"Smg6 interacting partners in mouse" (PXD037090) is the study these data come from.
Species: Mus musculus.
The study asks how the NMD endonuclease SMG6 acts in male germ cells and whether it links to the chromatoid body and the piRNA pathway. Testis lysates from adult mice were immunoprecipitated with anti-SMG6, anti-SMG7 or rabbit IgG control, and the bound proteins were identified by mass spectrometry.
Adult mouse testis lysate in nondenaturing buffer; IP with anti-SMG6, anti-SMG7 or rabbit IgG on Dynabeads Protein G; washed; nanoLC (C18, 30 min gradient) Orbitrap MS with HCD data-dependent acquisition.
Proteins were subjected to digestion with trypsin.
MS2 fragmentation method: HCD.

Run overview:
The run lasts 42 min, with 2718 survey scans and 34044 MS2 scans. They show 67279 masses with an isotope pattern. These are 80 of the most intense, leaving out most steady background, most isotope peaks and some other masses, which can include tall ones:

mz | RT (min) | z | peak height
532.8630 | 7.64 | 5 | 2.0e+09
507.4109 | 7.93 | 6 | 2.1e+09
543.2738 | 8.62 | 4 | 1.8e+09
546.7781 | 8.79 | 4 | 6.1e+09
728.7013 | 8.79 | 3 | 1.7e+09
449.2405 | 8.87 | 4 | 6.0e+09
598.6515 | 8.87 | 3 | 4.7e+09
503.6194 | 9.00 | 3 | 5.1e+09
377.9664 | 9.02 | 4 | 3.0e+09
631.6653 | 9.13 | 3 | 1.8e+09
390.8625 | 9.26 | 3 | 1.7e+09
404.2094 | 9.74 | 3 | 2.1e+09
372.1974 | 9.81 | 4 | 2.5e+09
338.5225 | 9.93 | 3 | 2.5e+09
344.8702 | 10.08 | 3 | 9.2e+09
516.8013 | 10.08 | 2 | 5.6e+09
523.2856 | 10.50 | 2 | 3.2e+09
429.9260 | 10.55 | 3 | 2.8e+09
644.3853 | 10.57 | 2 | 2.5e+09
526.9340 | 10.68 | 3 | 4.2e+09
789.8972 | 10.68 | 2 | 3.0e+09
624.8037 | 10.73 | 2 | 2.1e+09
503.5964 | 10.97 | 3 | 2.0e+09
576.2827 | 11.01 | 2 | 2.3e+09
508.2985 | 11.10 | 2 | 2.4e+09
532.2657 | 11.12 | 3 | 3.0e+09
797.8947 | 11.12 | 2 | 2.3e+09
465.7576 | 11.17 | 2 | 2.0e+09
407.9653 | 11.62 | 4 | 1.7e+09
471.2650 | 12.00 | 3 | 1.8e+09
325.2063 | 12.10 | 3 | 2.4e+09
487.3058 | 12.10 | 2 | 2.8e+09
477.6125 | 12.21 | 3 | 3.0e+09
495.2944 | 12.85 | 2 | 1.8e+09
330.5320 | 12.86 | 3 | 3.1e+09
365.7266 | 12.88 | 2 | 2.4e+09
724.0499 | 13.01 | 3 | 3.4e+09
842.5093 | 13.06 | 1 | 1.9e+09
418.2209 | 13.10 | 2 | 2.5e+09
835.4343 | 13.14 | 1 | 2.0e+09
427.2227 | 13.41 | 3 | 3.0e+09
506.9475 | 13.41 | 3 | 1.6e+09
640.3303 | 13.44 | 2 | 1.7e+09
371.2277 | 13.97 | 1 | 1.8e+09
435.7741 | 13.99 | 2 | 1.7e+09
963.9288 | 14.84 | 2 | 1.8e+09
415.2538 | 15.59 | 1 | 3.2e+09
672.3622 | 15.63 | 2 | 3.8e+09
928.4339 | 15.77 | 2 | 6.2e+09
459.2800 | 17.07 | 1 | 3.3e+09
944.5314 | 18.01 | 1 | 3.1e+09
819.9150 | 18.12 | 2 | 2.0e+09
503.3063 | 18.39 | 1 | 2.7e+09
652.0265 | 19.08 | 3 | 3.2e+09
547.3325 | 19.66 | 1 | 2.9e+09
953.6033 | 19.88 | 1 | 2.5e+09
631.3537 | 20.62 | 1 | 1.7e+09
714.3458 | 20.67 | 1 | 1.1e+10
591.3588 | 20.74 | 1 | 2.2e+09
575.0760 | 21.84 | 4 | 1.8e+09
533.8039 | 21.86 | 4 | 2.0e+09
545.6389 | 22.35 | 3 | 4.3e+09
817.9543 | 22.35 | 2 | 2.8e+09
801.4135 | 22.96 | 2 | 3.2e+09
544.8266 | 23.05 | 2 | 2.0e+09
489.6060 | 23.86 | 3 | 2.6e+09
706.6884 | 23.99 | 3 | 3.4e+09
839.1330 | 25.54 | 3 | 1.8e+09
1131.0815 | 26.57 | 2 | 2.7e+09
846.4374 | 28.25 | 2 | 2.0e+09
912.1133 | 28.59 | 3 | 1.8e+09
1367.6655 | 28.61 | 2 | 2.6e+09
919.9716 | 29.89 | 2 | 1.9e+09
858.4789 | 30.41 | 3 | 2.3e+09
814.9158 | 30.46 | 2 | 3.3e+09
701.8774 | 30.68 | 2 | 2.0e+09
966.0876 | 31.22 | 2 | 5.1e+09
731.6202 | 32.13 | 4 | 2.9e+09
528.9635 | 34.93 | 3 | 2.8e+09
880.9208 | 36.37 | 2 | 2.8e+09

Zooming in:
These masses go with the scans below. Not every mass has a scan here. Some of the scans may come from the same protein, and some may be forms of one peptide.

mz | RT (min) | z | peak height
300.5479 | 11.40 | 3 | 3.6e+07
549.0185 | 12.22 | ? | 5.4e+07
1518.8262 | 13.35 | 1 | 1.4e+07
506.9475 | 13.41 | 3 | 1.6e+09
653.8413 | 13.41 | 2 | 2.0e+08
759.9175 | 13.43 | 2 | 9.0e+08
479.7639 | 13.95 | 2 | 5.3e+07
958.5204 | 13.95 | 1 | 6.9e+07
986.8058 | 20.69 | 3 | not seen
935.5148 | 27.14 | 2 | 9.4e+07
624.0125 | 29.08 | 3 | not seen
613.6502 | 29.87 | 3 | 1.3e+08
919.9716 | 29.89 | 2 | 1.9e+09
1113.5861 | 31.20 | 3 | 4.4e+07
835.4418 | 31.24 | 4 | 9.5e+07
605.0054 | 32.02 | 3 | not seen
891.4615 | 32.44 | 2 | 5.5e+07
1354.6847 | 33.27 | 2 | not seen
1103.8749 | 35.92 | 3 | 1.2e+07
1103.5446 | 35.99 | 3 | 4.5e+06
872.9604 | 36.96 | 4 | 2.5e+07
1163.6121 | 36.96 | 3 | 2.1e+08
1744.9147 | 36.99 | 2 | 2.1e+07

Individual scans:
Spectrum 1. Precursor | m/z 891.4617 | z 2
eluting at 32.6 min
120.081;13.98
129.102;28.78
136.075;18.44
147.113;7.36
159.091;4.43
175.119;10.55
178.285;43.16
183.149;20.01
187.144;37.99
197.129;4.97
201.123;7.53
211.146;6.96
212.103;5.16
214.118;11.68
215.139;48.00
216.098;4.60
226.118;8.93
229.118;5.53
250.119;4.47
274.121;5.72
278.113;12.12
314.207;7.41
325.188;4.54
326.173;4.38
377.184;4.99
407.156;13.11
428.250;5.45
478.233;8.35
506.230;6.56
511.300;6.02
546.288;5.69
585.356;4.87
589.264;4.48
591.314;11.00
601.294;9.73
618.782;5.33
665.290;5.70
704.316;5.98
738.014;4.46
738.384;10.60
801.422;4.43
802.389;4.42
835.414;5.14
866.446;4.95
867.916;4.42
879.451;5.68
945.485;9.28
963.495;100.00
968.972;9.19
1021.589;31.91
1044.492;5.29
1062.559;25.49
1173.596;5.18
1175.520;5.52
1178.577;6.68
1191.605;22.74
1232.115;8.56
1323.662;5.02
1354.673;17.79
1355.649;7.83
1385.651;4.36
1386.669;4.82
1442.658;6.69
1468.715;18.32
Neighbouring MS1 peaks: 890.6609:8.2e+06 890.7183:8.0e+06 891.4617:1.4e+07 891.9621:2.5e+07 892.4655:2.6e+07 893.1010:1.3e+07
Explained peaks: 147.113 -> y1, 478.233 -> y4, 738.384 -> y6, 866.446 -> y7, 963.495 -> y8, 1062.559 -> y9, 1354.673 -> y11, 1468.715 -> y12, 215.139 -> b2, 314.207 -> b3, 428.250 -> b4, 591.314 -> b5, 1191.605 -> b10, 129.102 -> y1-H2O, 945.485 -> y8-H2O, 197.129 -> b2-H2O, 1173.596 -> b10-H2O, 187.144 -> a2, 201.123 -> int EV-CO, 214.118 -> int VN, 226.118 -> int PQ, 229.118 -> int EV, 250.119 -> int NY-CO, 278.113 -> int NY, 325.188 -> int VPQ, 326.173 -> int EVP, 377.184 -> int VNY, 407.156 -> int NYE, 601.294 -> int PQFLD, 120.081 -> Imm-F, 136.075 -> Imm-Y
Shortlist:
1. TLVNYEVPQFLDCLK	99%
Source protein: Piwi-like protein 1 (Piwil1, Q9JMB7)

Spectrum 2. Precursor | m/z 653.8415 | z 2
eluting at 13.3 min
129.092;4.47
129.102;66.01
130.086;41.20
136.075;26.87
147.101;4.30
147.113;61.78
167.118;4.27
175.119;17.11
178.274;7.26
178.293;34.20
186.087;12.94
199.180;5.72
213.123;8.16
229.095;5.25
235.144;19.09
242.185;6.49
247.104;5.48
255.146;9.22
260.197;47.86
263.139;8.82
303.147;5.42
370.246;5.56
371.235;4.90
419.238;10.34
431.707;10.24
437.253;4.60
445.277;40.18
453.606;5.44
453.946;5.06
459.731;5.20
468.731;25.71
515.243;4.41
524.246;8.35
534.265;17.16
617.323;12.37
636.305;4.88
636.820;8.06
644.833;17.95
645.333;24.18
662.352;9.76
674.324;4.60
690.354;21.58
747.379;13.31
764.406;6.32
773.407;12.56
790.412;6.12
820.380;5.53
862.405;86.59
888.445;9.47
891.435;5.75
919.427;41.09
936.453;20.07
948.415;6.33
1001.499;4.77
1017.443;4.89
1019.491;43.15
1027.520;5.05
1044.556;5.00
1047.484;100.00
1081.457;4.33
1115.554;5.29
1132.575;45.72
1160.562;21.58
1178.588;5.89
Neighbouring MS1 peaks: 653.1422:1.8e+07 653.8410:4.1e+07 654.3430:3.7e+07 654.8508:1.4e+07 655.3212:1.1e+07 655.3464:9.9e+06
Explained peaks: 147.113 -> y1, 260.197 -> y2, 445.277 -> y4, 617.323 -> y6, 773.407 -> y8, 888.445 -> y9, 1044.556 -> y10, 263.139 -> b2, 419.238 -> b3, 534.265 -> b4, 690.354 -> b6, 747.379 -> b7, 862.405 -> b8, 431.707 -> b8++, 919.427 -> b9, 1047.484 -> b10, 524.246 -> b10++, 1160.562 -> b11, 129.102 -> y1-H2O, 130.086 -> y1-NH3, 242.185 -> y2-H2O, 370.246 -> y3-H2O, 371.235 -> y3-NH3, 1027.520 -> y10-NH3, 515.243 -> b10-H2O++, 235.144 -> a2, 891.435 -> a9, 1019.491 -> a10, 1132.575 -> a11, 644.833 -> p-H2O++, 645.333 -> p-NH3++, 186.087 -> int GQ, 136.075 -> Imm-Y
Shortlist:
1. VYRDGVGDGQLK	99%
Source protein: Piwi-like protein 1 (Piwil1, Q9JMB7)

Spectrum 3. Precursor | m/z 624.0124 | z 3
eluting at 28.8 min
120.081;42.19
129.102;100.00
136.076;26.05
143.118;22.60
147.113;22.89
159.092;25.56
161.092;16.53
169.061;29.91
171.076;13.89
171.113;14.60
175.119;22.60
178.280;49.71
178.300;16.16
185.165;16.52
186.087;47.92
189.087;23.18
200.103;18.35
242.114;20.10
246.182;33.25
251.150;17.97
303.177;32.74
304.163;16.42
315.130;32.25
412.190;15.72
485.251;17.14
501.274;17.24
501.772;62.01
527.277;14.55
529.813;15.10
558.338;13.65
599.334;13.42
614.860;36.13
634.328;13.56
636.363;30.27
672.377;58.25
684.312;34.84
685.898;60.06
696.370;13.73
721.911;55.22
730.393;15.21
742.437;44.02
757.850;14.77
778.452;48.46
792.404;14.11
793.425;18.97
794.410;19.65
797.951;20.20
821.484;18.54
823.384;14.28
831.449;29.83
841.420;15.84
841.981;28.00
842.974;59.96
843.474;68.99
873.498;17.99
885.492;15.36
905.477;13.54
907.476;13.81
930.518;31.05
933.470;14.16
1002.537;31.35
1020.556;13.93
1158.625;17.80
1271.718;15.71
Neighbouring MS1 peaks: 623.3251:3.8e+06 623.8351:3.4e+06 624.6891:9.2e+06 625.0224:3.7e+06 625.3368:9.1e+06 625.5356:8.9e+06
Explained peaks: 175.119 -> y1, 558.338 -> y5, 831.449 -> y7, 930.518 -> y8, 529.813 -> y9++, 614.860 -> y11++, 672.377 -> y12++, 721.911 -> y13++, 778.452 -> y14++, 842.974 -> y15++, 186.087 -> b2, 315.130 -> b3, 527.277 -> b5, 169.061 -> b2-NH3, 794.410 -> b8-H2O, 843.474 -> y15++ M+1
Shortlist:
1. GQELVDGLKVC(cam)LQAALR	99%
Source protein: Piwi-like protein 1 (Piwil1, Q9JMB7)

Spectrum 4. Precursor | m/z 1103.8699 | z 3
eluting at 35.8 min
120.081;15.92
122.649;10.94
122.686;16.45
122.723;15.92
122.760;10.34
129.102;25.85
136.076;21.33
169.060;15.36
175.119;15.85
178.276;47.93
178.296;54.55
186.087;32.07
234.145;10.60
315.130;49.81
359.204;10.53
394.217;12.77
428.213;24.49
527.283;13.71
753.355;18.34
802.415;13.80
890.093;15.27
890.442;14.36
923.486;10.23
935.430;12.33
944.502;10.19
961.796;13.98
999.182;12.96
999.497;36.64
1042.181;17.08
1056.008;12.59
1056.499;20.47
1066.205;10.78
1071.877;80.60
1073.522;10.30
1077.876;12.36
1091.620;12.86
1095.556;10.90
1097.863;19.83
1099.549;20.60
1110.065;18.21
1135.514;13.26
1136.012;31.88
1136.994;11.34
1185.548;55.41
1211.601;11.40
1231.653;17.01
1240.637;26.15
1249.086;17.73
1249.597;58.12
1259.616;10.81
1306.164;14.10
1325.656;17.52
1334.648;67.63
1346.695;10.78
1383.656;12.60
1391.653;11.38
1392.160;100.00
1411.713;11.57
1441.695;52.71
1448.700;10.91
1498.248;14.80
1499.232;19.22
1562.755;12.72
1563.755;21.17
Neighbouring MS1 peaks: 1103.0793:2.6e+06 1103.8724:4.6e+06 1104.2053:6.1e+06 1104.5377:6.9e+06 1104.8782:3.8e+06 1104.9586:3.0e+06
Against scan 3, the neutral mass is about 1439.57 Da heavier. Recurring here: scan 3's b2, b3, b5 and y1. Moved by the same mass, divided by the ion's charge: that scan's y9++ to 1249.597 (y21++ here), y11++ to 1334.648 (y23++ here), y12++ to 1392.160 (y24++ here), y13++ to 1441.695 (y25++ here), y14++ to 1498.248 (y26++ here).
Explained peaks: 175.119 -> y1, 359.204 -> y3, 935.430 -> y16++, 1056.008 -> y18++, 1136.012 -> y19++, 1185.548 -> y20++, 1249.597 -> y21++, 1334.648 -> y23++, 1392.160 -> y24++, 1441.695 -> y25++, 1498.248 -> y26++, 1562.755 -> y27++, 1042.181 -> y27+++, 186.087 -> b2, 315.130 -> b3, 428.213 -> b4, 527.283 -> b5, 1325.656 -> y23-H2O++, 1383.656 -> y24-NH3++, 169.060 -> b2-NH3, 923.486 -> b9-NH3, 1097.863 -> p-H2O+++, 136.076 -> Imm-Y
Shortlist:
1. GQELVDGLKVC(cam)LQAALRAWSGC(cam)N(deam)EYMPSR	60%
2. GQELVDGLKVC(cam)LQ(deam)AALRAWSGC(cam)NEYMPSR	5%
3. anything else	35%
Source protein: Piwi-like protein 1 (Piwil1, Q9JMB7), if the peptide is right

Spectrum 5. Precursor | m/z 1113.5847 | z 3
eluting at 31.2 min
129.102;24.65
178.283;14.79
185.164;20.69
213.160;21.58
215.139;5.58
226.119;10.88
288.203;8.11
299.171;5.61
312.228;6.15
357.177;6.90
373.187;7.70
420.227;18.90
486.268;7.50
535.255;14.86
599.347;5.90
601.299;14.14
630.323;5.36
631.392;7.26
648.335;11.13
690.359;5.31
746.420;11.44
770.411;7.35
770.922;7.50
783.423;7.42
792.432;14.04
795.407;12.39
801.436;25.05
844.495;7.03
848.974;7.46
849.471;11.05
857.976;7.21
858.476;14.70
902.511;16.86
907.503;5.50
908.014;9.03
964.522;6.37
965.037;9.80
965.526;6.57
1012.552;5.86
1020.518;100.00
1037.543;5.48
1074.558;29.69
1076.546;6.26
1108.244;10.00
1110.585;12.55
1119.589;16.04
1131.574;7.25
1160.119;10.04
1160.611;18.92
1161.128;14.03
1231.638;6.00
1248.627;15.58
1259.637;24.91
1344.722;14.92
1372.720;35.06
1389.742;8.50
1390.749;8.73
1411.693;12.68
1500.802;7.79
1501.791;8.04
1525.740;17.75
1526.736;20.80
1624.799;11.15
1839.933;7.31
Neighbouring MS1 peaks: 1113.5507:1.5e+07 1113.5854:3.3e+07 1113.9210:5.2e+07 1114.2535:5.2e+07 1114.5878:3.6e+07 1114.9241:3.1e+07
Explained peaks: 420.227 -> y3, 535.255 -> y4, 648.335 -> y5, 795.407 -> y6, 1020.518 -> y8, 1119.589 -> y9, 1248.627 -> y10, 1411.693 -> y11, 1525.740 -> y12, 1624.799 -> y13, 213.160 -> b2, 312.228 -> b3, 631.392 -> b5, 746.420 -> b6, 902.511 -> b8, 1074.558 -> b10, 1131.574 -> b11, 1259.637 -> b12, 630.323 -> b12++, 1372.720 -> b13, 801.436 -> b15++, 857.976 -> b16++, 907.503 -> b17++, 1110.585 -> b20++, 1160.119 -> b21++, 129.102 -> y1-H2O, 792.432 -> b15-H2O++, 848.974 -> b16-H2O++, 849.471 -> b16-NH3++, 1037.543 -> b19-NH3++, 185.164 -> a2, 1231.638 -> a12, 1344.722 -> a13, 215.139 -> int TL, 226.119 -> int PQ, 299.171 -> int GQL, 373.187 -> int PQF, 486.268 -> int PQFL, 601.299 -> int PQFLD, 858.476 -> b16++ M+1, 1160.611 -> b21++ M+1, 1526.736 -> y12 M+1
Shortlist:
1. VIVYRDGVGDGQLKTLVNYEVPQFLDC(cam)LK	99%
Source protein: Piwi-like protein 1 (Piwil1, Q9JMB7)

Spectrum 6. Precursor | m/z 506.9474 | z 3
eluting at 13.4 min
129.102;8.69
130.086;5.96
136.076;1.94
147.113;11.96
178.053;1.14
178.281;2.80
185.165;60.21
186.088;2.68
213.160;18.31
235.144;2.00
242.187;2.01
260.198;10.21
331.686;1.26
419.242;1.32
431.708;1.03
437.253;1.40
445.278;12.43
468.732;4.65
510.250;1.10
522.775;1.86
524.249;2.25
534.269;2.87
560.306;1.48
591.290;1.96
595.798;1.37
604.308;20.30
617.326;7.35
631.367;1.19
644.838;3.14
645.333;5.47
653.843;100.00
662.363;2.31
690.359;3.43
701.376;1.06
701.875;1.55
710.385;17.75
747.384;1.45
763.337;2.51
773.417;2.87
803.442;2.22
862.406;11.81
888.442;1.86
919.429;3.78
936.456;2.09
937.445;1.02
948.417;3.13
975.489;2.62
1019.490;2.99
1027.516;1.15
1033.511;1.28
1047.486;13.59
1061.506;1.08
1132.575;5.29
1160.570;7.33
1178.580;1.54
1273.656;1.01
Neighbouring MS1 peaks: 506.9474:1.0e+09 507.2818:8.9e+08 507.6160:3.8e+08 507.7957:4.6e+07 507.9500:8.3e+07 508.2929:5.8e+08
Against scan 2, this peptide measures about 212.15 Da heavier. The two peak together, so the shorter may have broken off the longer in the ion source. The peaks in common include scan 2's y1, y2, y4, y6, y8 and y9.
Explained peaks: 147.113 -> y1, 260.198 -> y2, 445.278 -> y4, 560.306 -> y5, 617.326 -> y6, 773.417 -> y8, 888.442 -> y9, 522.775 -> y10++, 604.308 -> y11++, 653.843 -> y12++, 710.385 -> y13++, 213.160 -> b2, 803.442 -> b7, 129.102 -> y1-H2O, 130.086 -> y1-NH3, 242.187 -> y2-H2O, 1027.516 -> y10-NH3, 595.798 -> y11-NH3++, 644.838 -> y12-H2O++, 645.333 -> y12-NH3++, 701.376 -> y13-H2O++, 701.875 -> y13-NH3++, 185.165 -> a2, 186.088 -> int GQ, 419.242 -> int VYR, 534.269 -> int VYRD, 136.076 -> Imm-Y
Shortlist:
1. VIVYRDGVGDGQLK	99%
Source protein: Piwi-like protein 1 (Piwil1, Q9JMB7)

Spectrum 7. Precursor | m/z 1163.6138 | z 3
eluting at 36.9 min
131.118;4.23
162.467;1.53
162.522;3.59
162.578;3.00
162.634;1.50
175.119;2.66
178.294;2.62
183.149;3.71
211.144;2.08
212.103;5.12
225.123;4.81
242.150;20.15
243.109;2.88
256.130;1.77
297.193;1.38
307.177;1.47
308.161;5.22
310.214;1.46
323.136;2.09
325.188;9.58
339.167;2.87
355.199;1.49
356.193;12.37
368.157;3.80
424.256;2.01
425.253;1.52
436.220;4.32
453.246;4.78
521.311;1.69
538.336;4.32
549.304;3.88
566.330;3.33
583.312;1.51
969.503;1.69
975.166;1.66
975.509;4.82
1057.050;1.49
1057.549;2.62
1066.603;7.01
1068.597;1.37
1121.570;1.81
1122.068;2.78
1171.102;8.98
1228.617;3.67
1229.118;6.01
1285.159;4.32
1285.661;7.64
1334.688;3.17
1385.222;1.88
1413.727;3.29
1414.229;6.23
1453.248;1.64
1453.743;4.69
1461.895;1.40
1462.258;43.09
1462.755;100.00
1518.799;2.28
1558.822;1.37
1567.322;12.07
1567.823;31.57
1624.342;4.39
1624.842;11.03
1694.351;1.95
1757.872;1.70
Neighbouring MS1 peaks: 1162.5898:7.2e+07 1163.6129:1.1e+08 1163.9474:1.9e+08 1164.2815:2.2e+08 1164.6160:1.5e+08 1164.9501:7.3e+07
Explained peaks: 175.119 -> y1, 1066.603 -> y9, 1057.050 -> y17++, 1121.570 -> y18++, 1171.102 -> y19++, 1228.617 -> y20++, 1285.159 -> y21++, 1334.688 -> y22++, 1385.222 -> y23++, 1413.727 -> y24++, 1462.258 -> y25++, 1518.799 -> y26++, 1567.322 -> y27++, 1624.342 -> y28++, 242.150 -> b2, 356.193 -> b3, 453.246 -> b4, 566.330 -> b5, 1285.661 -> b22++, 1453.248 -> y25-H2O++, 1453.743 -> y25-NH3++, 225.123 -> b2-NH3, 339.167 -> b3-NH3, 436.220 -> b4-NH3, 549.304 -> b5-NH3, 425.253 -> a4, 538.336 -> a5, 183.149 -> int PL-CO, 211.144 -> int PL, 212.103 -> int NP, 243.109 -> int QN, 256.130 -> int PGT, 325.188 -> int NPL, 355.199 -> int PGTV, 583.312 -> int PGTVID, 1057.549 -> y17++ M+1, 1122.068 -> y18++ M+1, 1229.118 -> y20++ M+1, 1414.229 -> y24++ M+1, 1462.755 -> y25++ M+1, 1567.823 -> y27++ M+1, 1624.842 -> y28++ M+1
Shortlist:
1. LQNPLPGTVIDVEVTRPEWYDFFIVSQAVR	99%
Source protein: Piwi-like protein 1 (Piwil1, Q9JMB7)

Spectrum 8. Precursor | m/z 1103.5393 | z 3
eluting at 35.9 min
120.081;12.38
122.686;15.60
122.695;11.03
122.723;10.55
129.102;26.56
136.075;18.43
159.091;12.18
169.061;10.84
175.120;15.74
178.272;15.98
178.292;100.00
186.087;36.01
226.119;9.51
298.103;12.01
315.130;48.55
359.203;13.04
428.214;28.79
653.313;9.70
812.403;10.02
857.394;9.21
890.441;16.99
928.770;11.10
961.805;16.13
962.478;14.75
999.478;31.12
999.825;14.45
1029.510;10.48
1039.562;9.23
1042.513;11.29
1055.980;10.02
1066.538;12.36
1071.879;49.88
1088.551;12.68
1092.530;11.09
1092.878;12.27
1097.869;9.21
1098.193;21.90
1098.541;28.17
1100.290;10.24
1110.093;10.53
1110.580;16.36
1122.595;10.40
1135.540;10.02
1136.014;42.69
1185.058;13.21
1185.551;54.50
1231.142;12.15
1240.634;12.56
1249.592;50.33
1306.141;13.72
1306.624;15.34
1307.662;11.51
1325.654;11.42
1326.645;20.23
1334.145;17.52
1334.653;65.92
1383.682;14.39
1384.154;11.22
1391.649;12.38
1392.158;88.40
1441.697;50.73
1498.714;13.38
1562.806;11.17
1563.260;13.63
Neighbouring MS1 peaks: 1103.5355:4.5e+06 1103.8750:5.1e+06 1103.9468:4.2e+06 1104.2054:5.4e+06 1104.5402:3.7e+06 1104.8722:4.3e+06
Against scan 3, the neutral mass is about 1438.58 Da heavier. The peaks in common include scan 3's b2, b3 and y1. Shifted by that mass, divided by the ion's charge: scan 3's y11++ to 1334.145 (y23++ here), y12++ to 1391.649 (y24++ here).
Explained peaks: 175.120 -> y1, 359.203 -> y3, 653.313 -> y5, 1185.058 -> y20++, 1334.145 -> y23++, 1391.649 -> y24++, 186.087 -> b2, 315.130 -> b3, 428.214 -> b4, 812.403 -> b8, 1039.562 -> b10, 1325.654 -> y23-NH3++, 169.061 -> b2-NH3, 298.103 -> b3-NH3, 1097.869 -> p-NH3+++, 136.075 -> Imm-Y, 159.091 -> Imm-W
Shortlist:
1. GQELVDGLKVC(cam)LQAALRAWSGC(cam)NEYMPSR	90%
Source protein: Piwi-like protein 1 (Piwil1, Q9JMB7)

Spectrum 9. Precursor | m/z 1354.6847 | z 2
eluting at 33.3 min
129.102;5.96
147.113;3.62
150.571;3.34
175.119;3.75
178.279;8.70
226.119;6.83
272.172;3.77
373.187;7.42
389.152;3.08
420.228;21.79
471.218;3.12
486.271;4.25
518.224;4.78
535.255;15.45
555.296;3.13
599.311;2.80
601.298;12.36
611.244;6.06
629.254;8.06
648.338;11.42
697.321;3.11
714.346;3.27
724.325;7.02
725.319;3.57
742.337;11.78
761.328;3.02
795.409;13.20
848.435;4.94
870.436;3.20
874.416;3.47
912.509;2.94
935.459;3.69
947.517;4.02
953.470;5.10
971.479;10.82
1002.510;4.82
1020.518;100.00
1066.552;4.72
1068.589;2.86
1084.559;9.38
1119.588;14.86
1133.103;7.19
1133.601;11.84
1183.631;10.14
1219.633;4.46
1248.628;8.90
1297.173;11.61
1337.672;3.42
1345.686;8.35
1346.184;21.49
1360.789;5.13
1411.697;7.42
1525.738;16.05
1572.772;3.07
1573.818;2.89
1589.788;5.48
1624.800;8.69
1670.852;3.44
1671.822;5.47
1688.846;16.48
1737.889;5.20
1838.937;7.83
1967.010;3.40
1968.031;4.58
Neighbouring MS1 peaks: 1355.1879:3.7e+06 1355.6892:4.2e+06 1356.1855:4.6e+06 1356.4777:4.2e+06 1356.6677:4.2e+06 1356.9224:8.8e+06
Compared with scan 5, this peptide measures about 630.38 Da lighter. Recurring here: that scan's y5, y6, y8, y9, y10, y11, y12 and y13. Shifted by that mass: scan 5's b12 to 629.254 (b7 here), b13 to 742.337 (b8 here).
Explained peaks: 147.113 -> y1, 420.228 -> y3, 535.255 -> y4, 648.338 -> y5, 795.409 -> y6, 1020.518 -> y8, 1119.588 -> y9, 1248.628 -> y10, 1411.697 -> y11, 1525.738 -> y12, 1624.800 -> y13, 1737.889 -> y14, 1838.937 -> y15, 1133.103 -> y19++, 1297.173 -> y23++, 629.254 -> b7, 742.337 -> b8, 870.436 -> b9, 971.479 -> b10, 1084.559 -> b11, 1183.631 -> b12, 1589.788 -> b15, 1688.846 -> b16, 129.102 -> y1-H2O, 518.224 -> y4-NH3, 1002.510 -> y8-H2O, 611.244 -> b7-H2O, 724.325 -> b8-H2O, 953.470 -> b10-H2O, 1066.552 -> b11-H2O, 1670.852 -> b16-H2O, 1671.822 -> b16-NH3, 714.346 -> a8, 1345.686 -> p-H2O++, 226.119 -> int PQ, 373.187 -> int PQF, 389.152 -> int LDC(cam), 486.271 -> int PQFL, 601.298 -> int PQFLD, 761.328 -> int PQFLDC(cam), 1133.601 -> y19++ M+1, 1346.184 -> p-H2O++ M+1
Shortlist:
1. DGVGDGQLKTLVNYEVPQFLDC(cam)LK	99%
Source protein: Piwi-like protein 1 (Piwil1, Q9JMB7)

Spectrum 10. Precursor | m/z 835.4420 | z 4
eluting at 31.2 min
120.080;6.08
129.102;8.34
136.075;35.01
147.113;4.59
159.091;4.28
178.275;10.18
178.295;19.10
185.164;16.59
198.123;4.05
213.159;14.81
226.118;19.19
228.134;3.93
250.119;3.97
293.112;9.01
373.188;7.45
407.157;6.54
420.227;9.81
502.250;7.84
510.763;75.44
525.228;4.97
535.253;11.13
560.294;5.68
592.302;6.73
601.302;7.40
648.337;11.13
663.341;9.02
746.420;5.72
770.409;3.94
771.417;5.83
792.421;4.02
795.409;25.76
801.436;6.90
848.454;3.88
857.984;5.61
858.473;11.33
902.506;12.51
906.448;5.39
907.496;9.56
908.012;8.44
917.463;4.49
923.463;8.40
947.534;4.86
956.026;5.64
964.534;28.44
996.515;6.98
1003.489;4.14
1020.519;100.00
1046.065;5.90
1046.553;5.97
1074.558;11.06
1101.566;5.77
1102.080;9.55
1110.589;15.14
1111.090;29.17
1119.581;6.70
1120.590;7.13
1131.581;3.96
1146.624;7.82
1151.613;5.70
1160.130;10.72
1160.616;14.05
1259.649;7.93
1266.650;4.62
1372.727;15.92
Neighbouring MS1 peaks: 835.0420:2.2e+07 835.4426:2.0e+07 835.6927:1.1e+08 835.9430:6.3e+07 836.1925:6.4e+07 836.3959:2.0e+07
The same neutral mass as scan 5, in a different charge state and at about the same time. The peaks in common include scan 5's b20++, b21++, y3, y4, y5, y6, y8 and y9.
Explained peaks: 147.113 -> y1, 420.227 -> y3, 535.253 -> y4, 648.337 -> y5, 795.409 -> y6, 923.463 -> y7, 1020.519 -> y8, 510.763 -> y8++, 1119.581 -> y9, 560.294 -> y9++, 213.159 -> b2, 746.420 -> b6, 902.506 -> b8, 1074.558 -> b10, 1131.581 -> b11, 1259.649 -> b12, 1372.727 -> b13, 801.436 -> b15++, 857.984 -> b16++, 964.534 -> b18++, 1046.065 -> b19++, 1110.589 -> b20++, 1160.130 -> b21++, 129.102 -> y1-H2O, 906.448 -> y7-NH3, 1003.489 -> y8-NH3, 502.250 -> y8-NH3++, 1101.566 -> y9-H2O, 792.421 -> b15-H2O++, 956.026 -> b18-NH3++, 1102.080 -> b20-NH3++, 1151.613 -> b21-NH3++, 185.164 -> a2, 198.123 -> int PQ-CO, 226.118 -> int PQ, 293.112 -> int YE, 373.188 -> int PQF, 407.157 -> int NYE, 601.302 -> int PQFLD, 120.080 -> Imm-F, 136.075 -> Imm-Y, 1111.090 -> b20++ M+1, 1120.590 -> y9 M+1
Shortlist:
1. VIVYRDGVGDGQLKTLVNYEVPQFLDC(cam)LK	99%
Source protein: Piwi-like protein 1 (Piwil1, Q9JMB7)

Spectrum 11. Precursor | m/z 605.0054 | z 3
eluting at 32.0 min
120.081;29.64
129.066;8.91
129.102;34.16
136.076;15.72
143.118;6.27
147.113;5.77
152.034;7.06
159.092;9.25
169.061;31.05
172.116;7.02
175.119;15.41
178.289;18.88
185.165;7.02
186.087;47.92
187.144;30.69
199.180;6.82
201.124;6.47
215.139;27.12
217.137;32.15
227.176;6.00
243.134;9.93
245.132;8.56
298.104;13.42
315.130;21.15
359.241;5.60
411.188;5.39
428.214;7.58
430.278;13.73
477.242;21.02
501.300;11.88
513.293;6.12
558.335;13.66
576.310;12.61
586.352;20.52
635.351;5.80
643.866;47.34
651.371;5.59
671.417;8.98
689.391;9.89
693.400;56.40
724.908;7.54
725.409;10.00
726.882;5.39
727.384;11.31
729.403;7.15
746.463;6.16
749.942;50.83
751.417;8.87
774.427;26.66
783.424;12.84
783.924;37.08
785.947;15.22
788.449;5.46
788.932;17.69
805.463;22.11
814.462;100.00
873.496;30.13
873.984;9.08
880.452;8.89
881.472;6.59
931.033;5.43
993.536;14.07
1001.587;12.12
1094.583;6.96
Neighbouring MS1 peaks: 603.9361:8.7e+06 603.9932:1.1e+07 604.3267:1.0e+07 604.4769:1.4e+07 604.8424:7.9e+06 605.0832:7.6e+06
Against scan 3, this peptide measures about 57.02 Da lighter. The peaks in common include that scan's b2, b3, y1 and y5. Moved by the same mass, divided by the ion's charge: that scan's y7 to 774.427, y8 to 873.496, y9++ to 501.300, y11++ to 586.352, y12++ to 643.866.
Explained peaks: 175.119 -> y1, 359.241 -> y3, 430.278 -> y4, 558.335 -> y5, 671.417 -> y6, 774.427 -> y7, 873.496 -> y8, 1001.587 -> y9, 501.300 -> y9++, 586.352 -> y11++, 643.866 -> y12++, 693.400 -> y13++, 749.942 -> y14++, 814.462 -> y15++, 186.087 -> b2, 315.130 -> b3, 428.214 -> b4, 635.351 -> y12-NH3++, 805.463 -> y15-H2O++, 169.061 -> b2-NH3, 298.104 -> b3-NH3, 411.188 -> b4-NH3, 215.139 -> int EL-CO, 243.134 -> int EL
Shortlist:
1. GQELVDGLKVCLQAALR	99%
Source protein: Piwi-like protein 1 (Piwil1, Q9JMB7)

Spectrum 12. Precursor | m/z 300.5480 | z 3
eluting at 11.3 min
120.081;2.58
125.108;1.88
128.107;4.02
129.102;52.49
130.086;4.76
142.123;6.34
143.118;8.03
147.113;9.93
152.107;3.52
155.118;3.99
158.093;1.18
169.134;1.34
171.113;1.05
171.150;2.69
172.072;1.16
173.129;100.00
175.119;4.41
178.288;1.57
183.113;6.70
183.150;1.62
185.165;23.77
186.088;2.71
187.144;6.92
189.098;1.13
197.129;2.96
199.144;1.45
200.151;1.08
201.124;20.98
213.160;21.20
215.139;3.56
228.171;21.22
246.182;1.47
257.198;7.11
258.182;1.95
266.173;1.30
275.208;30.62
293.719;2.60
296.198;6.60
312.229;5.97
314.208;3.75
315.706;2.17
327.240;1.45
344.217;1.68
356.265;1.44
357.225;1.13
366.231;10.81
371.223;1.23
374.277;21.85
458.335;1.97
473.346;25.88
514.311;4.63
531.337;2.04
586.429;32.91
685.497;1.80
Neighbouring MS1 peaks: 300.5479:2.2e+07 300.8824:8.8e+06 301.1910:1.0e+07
Explained peaks: 147.113 -> y1, 275.208 -> y2, 374.277 -> y3, 473.346 -> y4, 586.429 -> y5, 293.719 -> y5++, 685.497 -> y6, 215.139 -> b2, 314.208 -> b3, 129.102 -> y1-H2O, 130.086 -> y1-NH3, 257.198 -> y2-H2O, 258.182 -> y2-NH3, 356.265 -> y3-H2O, 197.129 -> b2-H2O, 296.198 -> b3-H2O, 187.144 -> a2, 312.229 -> int VIV, 327.240 -> int VVK
Shortlist:
1. LTVIVVKK	99%
Source protein: Piwi-like protein 1 (Piwil1, Q9JMB7)

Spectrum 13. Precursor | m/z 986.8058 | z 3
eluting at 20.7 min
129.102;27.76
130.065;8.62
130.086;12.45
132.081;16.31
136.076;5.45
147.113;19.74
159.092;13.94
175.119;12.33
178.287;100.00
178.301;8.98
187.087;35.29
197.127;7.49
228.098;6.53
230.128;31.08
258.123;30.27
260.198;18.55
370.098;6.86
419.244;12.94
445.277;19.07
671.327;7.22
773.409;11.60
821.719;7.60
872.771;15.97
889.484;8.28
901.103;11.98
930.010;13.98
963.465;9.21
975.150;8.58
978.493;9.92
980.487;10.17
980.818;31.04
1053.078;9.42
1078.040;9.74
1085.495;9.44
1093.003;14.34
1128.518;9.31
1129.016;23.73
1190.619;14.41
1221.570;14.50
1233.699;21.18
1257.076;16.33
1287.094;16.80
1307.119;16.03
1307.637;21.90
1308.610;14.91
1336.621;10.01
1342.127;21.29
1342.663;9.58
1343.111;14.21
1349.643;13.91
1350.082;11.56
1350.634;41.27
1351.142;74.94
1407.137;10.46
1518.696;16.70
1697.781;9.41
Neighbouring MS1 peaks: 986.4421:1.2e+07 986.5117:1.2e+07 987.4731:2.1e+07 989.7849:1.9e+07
Explained peaks: 147.113 -> y1, 260.198 -> y2, 445.277 -> y4, 773.409 -> y8, 930.010 -> y17++, 1307.119 -> y23++, 1350.634 -> y24++, 258.123 -> b2, 1093.003 -> b18++, 1257.076 -> b22++, 129.102 -> y1-H2O, 130.086 -> y1-NH3, 1342.127 -> y24-NH3++, 230.128 -> a2, 980.487 -> p-H2O+++, 136.076 -> Imm-Y, 159.092 -> Imm-W, 980.818 -> p-H2O+++ M+1, 1351.142 -> y24++ M+1
Shortlist:
1. AWSGC(cam)NEYMPSRVIVYRDGVGDGQLK with an M+1 precursor	90%
Source protein: Piwi-like protein 1 (Piwil1, Q9JMB7)

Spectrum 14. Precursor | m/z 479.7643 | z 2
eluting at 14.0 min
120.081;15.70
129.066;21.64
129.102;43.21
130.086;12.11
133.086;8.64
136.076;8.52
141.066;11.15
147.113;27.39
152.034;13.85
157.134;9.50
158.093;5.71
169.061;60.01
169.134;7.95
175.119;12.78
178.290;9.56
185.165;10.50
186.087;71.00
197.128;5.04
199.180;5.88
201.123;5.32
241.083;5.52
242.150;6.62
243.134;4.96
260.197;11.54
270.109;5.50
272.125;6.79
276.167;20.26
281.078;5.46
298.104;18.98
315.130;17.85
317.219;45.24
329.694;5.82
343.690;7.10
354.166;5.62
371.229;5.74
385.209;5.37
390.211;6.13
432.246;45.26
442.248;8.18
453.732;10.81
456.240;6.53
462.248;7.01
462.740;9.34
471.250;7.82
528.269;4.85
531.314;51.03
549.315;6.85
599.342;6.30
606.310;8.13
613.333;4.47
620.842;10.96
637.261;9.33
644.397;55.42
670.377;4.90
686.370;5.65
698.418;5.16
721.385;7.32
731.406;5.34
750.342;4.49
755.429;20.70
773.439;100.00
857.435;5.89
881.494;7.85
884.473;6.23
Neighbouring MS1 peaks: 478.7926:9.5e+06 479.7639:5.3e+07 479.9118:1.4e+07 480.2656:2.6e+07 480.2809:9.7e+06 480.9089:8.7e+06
Explained peaks: 147.113 -> y1, 260.197 -> y2, 317.219 -> y3, 432.246 -> y4, 531.314 -> y5, 644.397 -> y6, 773.439 -> y7, 186.087 -> b2, 315.130 -> b3, 129.102 -> y1-H2O, 130.086 -> y1-NH3, 755.429 -> y7-H2O, 884.473 -> y8-NH3, 442.248 -> y8-H2O++, 169.061 -> b2-NH3, 298.104 -> b3-NH3, 158.093 -> a2, 471.250 -> p-NH3++, 243.134 -> int EL, 272.125 -> int VDG, 385.209 -> int LVDG
Shortlist:
1. GQELVDGLK	99%
Source protein: Piwi-like protein 1 (Piwil1, Q9JMB7)

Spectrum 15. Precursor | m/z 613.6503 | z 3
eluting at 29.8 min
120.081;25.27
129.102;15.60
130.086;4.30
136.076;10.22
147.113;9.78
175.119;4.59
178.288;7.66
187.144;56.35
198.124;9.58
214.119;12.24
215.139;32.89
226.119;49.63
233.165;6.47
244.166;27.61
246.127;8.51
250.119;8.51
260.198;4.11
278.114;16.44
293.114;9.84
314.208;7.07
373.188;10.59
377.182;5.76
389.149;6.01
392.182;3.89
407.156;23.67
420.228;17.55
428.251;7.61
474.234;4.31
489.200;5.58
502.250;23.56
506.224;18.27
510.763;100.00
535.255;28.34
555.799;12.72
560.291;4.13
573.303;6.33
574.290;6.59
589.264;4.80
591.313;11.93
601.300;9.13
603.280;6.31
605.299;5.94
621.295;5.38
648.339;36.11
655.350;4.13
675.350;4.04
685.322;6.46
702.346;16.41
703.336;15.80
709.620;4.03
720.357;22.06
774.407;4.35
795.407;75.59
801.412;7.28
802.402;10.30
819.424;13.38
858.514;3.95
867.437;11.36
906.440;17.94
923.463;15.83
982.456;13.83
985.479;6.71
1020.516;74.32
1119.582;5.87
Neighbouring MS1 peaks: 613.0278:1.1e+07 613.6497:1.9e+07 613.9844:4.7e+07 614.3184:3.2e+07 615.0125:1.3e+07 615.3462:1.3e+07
Relative to scan 1, the neutral mass is about 57.02 Da heavier. Shared peaks include scan 1's b2, b3, b4, b5 and y1. Moved by the same mass: scan 1's y4 to 535.255, y6 to 795.407, y7 to 923.463, y8 to 1020.516, y9 to 1119.582.
Explained peaks: 147.113 -> y1, 260.198 -> y2, 420.228 -> y3, 535.255 -> y4, 648.339 -> y5, 795.407 -> y6, 923.463 -> y7, 1020.516 -> y8, 510.763 -> y8++, 1119.582 -> y9, 215.139 -> b2, 314.208 -> b3, 428.251 -> b4, 591.313 -> b5, 720.357 -> b6, 819.424 -> b7, 129.102 -> y1-H2O, 130.086 -> y1-NH3, 906.440 -> y7-NH3, 502.250 -> y8-NH3++, 573.303 -> b5-H2O, 574.290 -> b5-NH3, 702.346 -> b6-H2O, 703.336 -> b6-NH3, 801.412 -> b7-H2O, 802.402 -> b7-NH3, 187.144 -> a2, 198.124 -> int PQ-CO, 214.119 -> int VN, 226.119 -> int PQ, 250.119 -> int NY-CO, 278.114 -> int NY, 293.114 -> int YE, 373.188 -> int PQF, 377.182 -> int VNY, 389.149 -> int LDC(cam), 392.182 -> int YEV, 407.156 -> int NYE, 506.224 -> int VNYE, 601.300 -> int PQFLD, 120.081 -> Imm-F, 136.076 -> Imm-Y
Shortlist:
1. TLVNYEVPQFLDC(cam)LK	99%
Source protein: Piwi-like protein 1 (Piwil1, Q9JMB7)

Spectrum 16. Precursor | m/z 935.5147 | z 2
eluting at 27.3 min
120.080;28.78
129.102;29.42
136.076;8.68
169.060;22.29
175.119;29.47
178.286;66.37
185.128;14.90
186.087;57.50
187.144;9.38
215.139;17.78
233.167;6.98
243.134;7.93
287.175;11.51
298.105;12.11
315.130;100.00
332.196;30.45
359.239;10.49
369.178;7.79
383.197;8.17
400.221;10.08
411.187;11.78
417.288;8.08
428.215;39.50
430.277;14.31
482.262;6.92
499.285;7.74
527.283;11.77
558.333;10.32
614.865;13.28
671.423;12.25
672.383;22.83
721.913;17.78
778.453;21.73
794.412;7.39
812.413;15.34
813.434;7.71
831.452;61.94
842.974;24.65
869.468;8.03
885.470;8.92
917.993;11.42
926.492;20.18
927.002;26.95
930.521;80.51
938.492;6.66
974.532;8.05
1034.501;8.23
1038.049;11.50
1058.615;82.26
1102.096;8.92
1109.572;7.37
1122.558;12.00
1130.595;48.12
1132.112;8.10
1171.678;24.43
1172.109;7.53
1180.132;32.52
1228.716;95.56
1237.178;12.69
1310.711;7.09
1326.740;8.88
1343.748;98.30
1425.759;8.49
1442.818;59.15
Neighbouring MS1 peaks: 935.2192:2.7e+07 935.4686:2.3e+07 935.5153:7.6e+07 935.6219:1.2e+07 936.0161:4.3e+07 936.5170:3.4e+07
Same neutral mass as scan 3, in a different charge state. Recurring here: that scan's y5, y7, y8, y11++, y12++, y13++, y14++ and y15++.
Explained peaks: 175.119 -> y1, 359.239 -> y3, 430.277 -> y4, 558.333 -> y5, 671.423 -> y6, 831.452 -> y7, 930.521 -> y8, 1058.615 -> y9, 1228.716 -> y11, 614.865 -> y11++, 1343.748 -> y12, 672.383 -> y12++, 1442.818 -> y13, 721.913 -> y13++, 778.453 -> y14++, 842.974 -> y15++, 186.087 -> b2, 315.130 -> b3, 428.215 -> b4, 527.283 -> b5, 812.413 -> b8, 169.060 -> b2-NH3, 298.105 -> b3-NH3, 411.187 -> b4-NH3, 794.412 -> b8-H2O, 400.221 -> a4, 499.285 -> a5, 927.002 -> p-NH3++, 185.128 -> int AL, 215.139 -> int EL-CO, 243.134 -> int EL
Shortlist:
1. GQELVDGLKVC(cam)LQAALR	99%
Source protein: Piwi-like protein 1 (Piwil1, Q9JMB7)

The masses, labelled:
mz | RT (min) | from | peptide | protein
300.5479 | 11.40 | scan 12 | LTVIVVKK | Piwil1
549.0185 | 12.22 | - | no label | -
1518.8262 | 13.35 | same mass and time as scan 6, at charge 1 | VIVYRDGVGDGQLK | Piwil1
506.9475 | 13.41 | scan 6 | VIVYRDGVGDGQLK | Piwil1
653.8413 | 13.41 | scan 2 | VYRDGVGDGQLK | Piwil1
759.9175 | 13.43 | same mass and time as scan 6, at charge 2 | VIVYRDGVGDGQLK | Piwil1
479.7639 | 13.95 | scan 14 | GQELVDGLK | Piwil1
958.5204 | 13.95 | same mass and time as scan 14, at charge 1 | GQELVDGLK | Piwil1
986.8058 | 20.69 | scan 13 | AWSGC(cam)NEYMPSRVIVYRDGVGDGQLK with an M+1 precursor | Piwil1
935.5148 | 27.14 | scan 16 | GQELVDGLKVC(cam)LQAALR | Piwil1
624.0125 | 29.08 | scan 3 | GQELVDGLKVC(cam)LQAALR | Piwil1
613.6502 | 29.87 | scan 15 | TLVNYEVPQFLDC(cam)LK | Piwil1
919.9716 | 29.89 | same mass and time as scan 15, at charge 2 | TLVNYEVPQFLDC(cam)LK | Piwil1
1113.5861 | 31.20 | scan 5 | VIVYRDGVGDGQLKTLVNYEVPQFLDC(cam)LK | Piwil1
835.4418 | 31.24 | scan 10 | VIVYRDGVGDGQLKTLVNYEVPQFLDC(cam)LK | Piwil1
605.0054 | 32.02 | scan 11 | GQELVDGLKVCLQAALR | Piwil1
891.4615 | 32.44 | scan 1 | TLVNYEVPQFLDCLK | Piwil1
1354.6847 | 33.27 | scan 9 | DGVGDGQLKTLVNYEVPQFLDC(cam)LK | Piwil1
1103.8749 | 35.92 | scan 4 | GQELVDGLKVC(cam)LQAALRAWSGC(cam)N(deam)EYMPSR (uncertain) | Piwil1, if the peptide is right
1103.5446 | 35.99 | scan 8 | GQELVDGLKVC(cam)LQAALRAWSGC(cam)NEYMPSR | Piwil1
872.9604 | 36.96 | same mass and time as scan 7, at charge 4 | LQNPLPGTVIDVEVTRPEWYDFFIVSQAVR | Piwil1
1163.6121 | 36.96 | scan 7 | LQNPLPGTVIDVEVTRPEWYDFFIVSQAVR | Piwil1
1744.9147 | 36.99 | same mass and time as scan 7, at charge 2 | LQNPLPGTVIDVEVTRPEWYDFFIVSQAVR | Piwil1

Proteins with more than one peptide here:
- Scans 1, 2, 3, 5, 6, 7, 8, 9, 10, 11, 12, 13, 14, 15 and 16: 11 peptides of Piwi-like protein 1 (Piwil1, Q9JMB7). These scans cover residues 669-726, 736-743 and 757-786 of its 862 residues. Scan 4 may belong here too.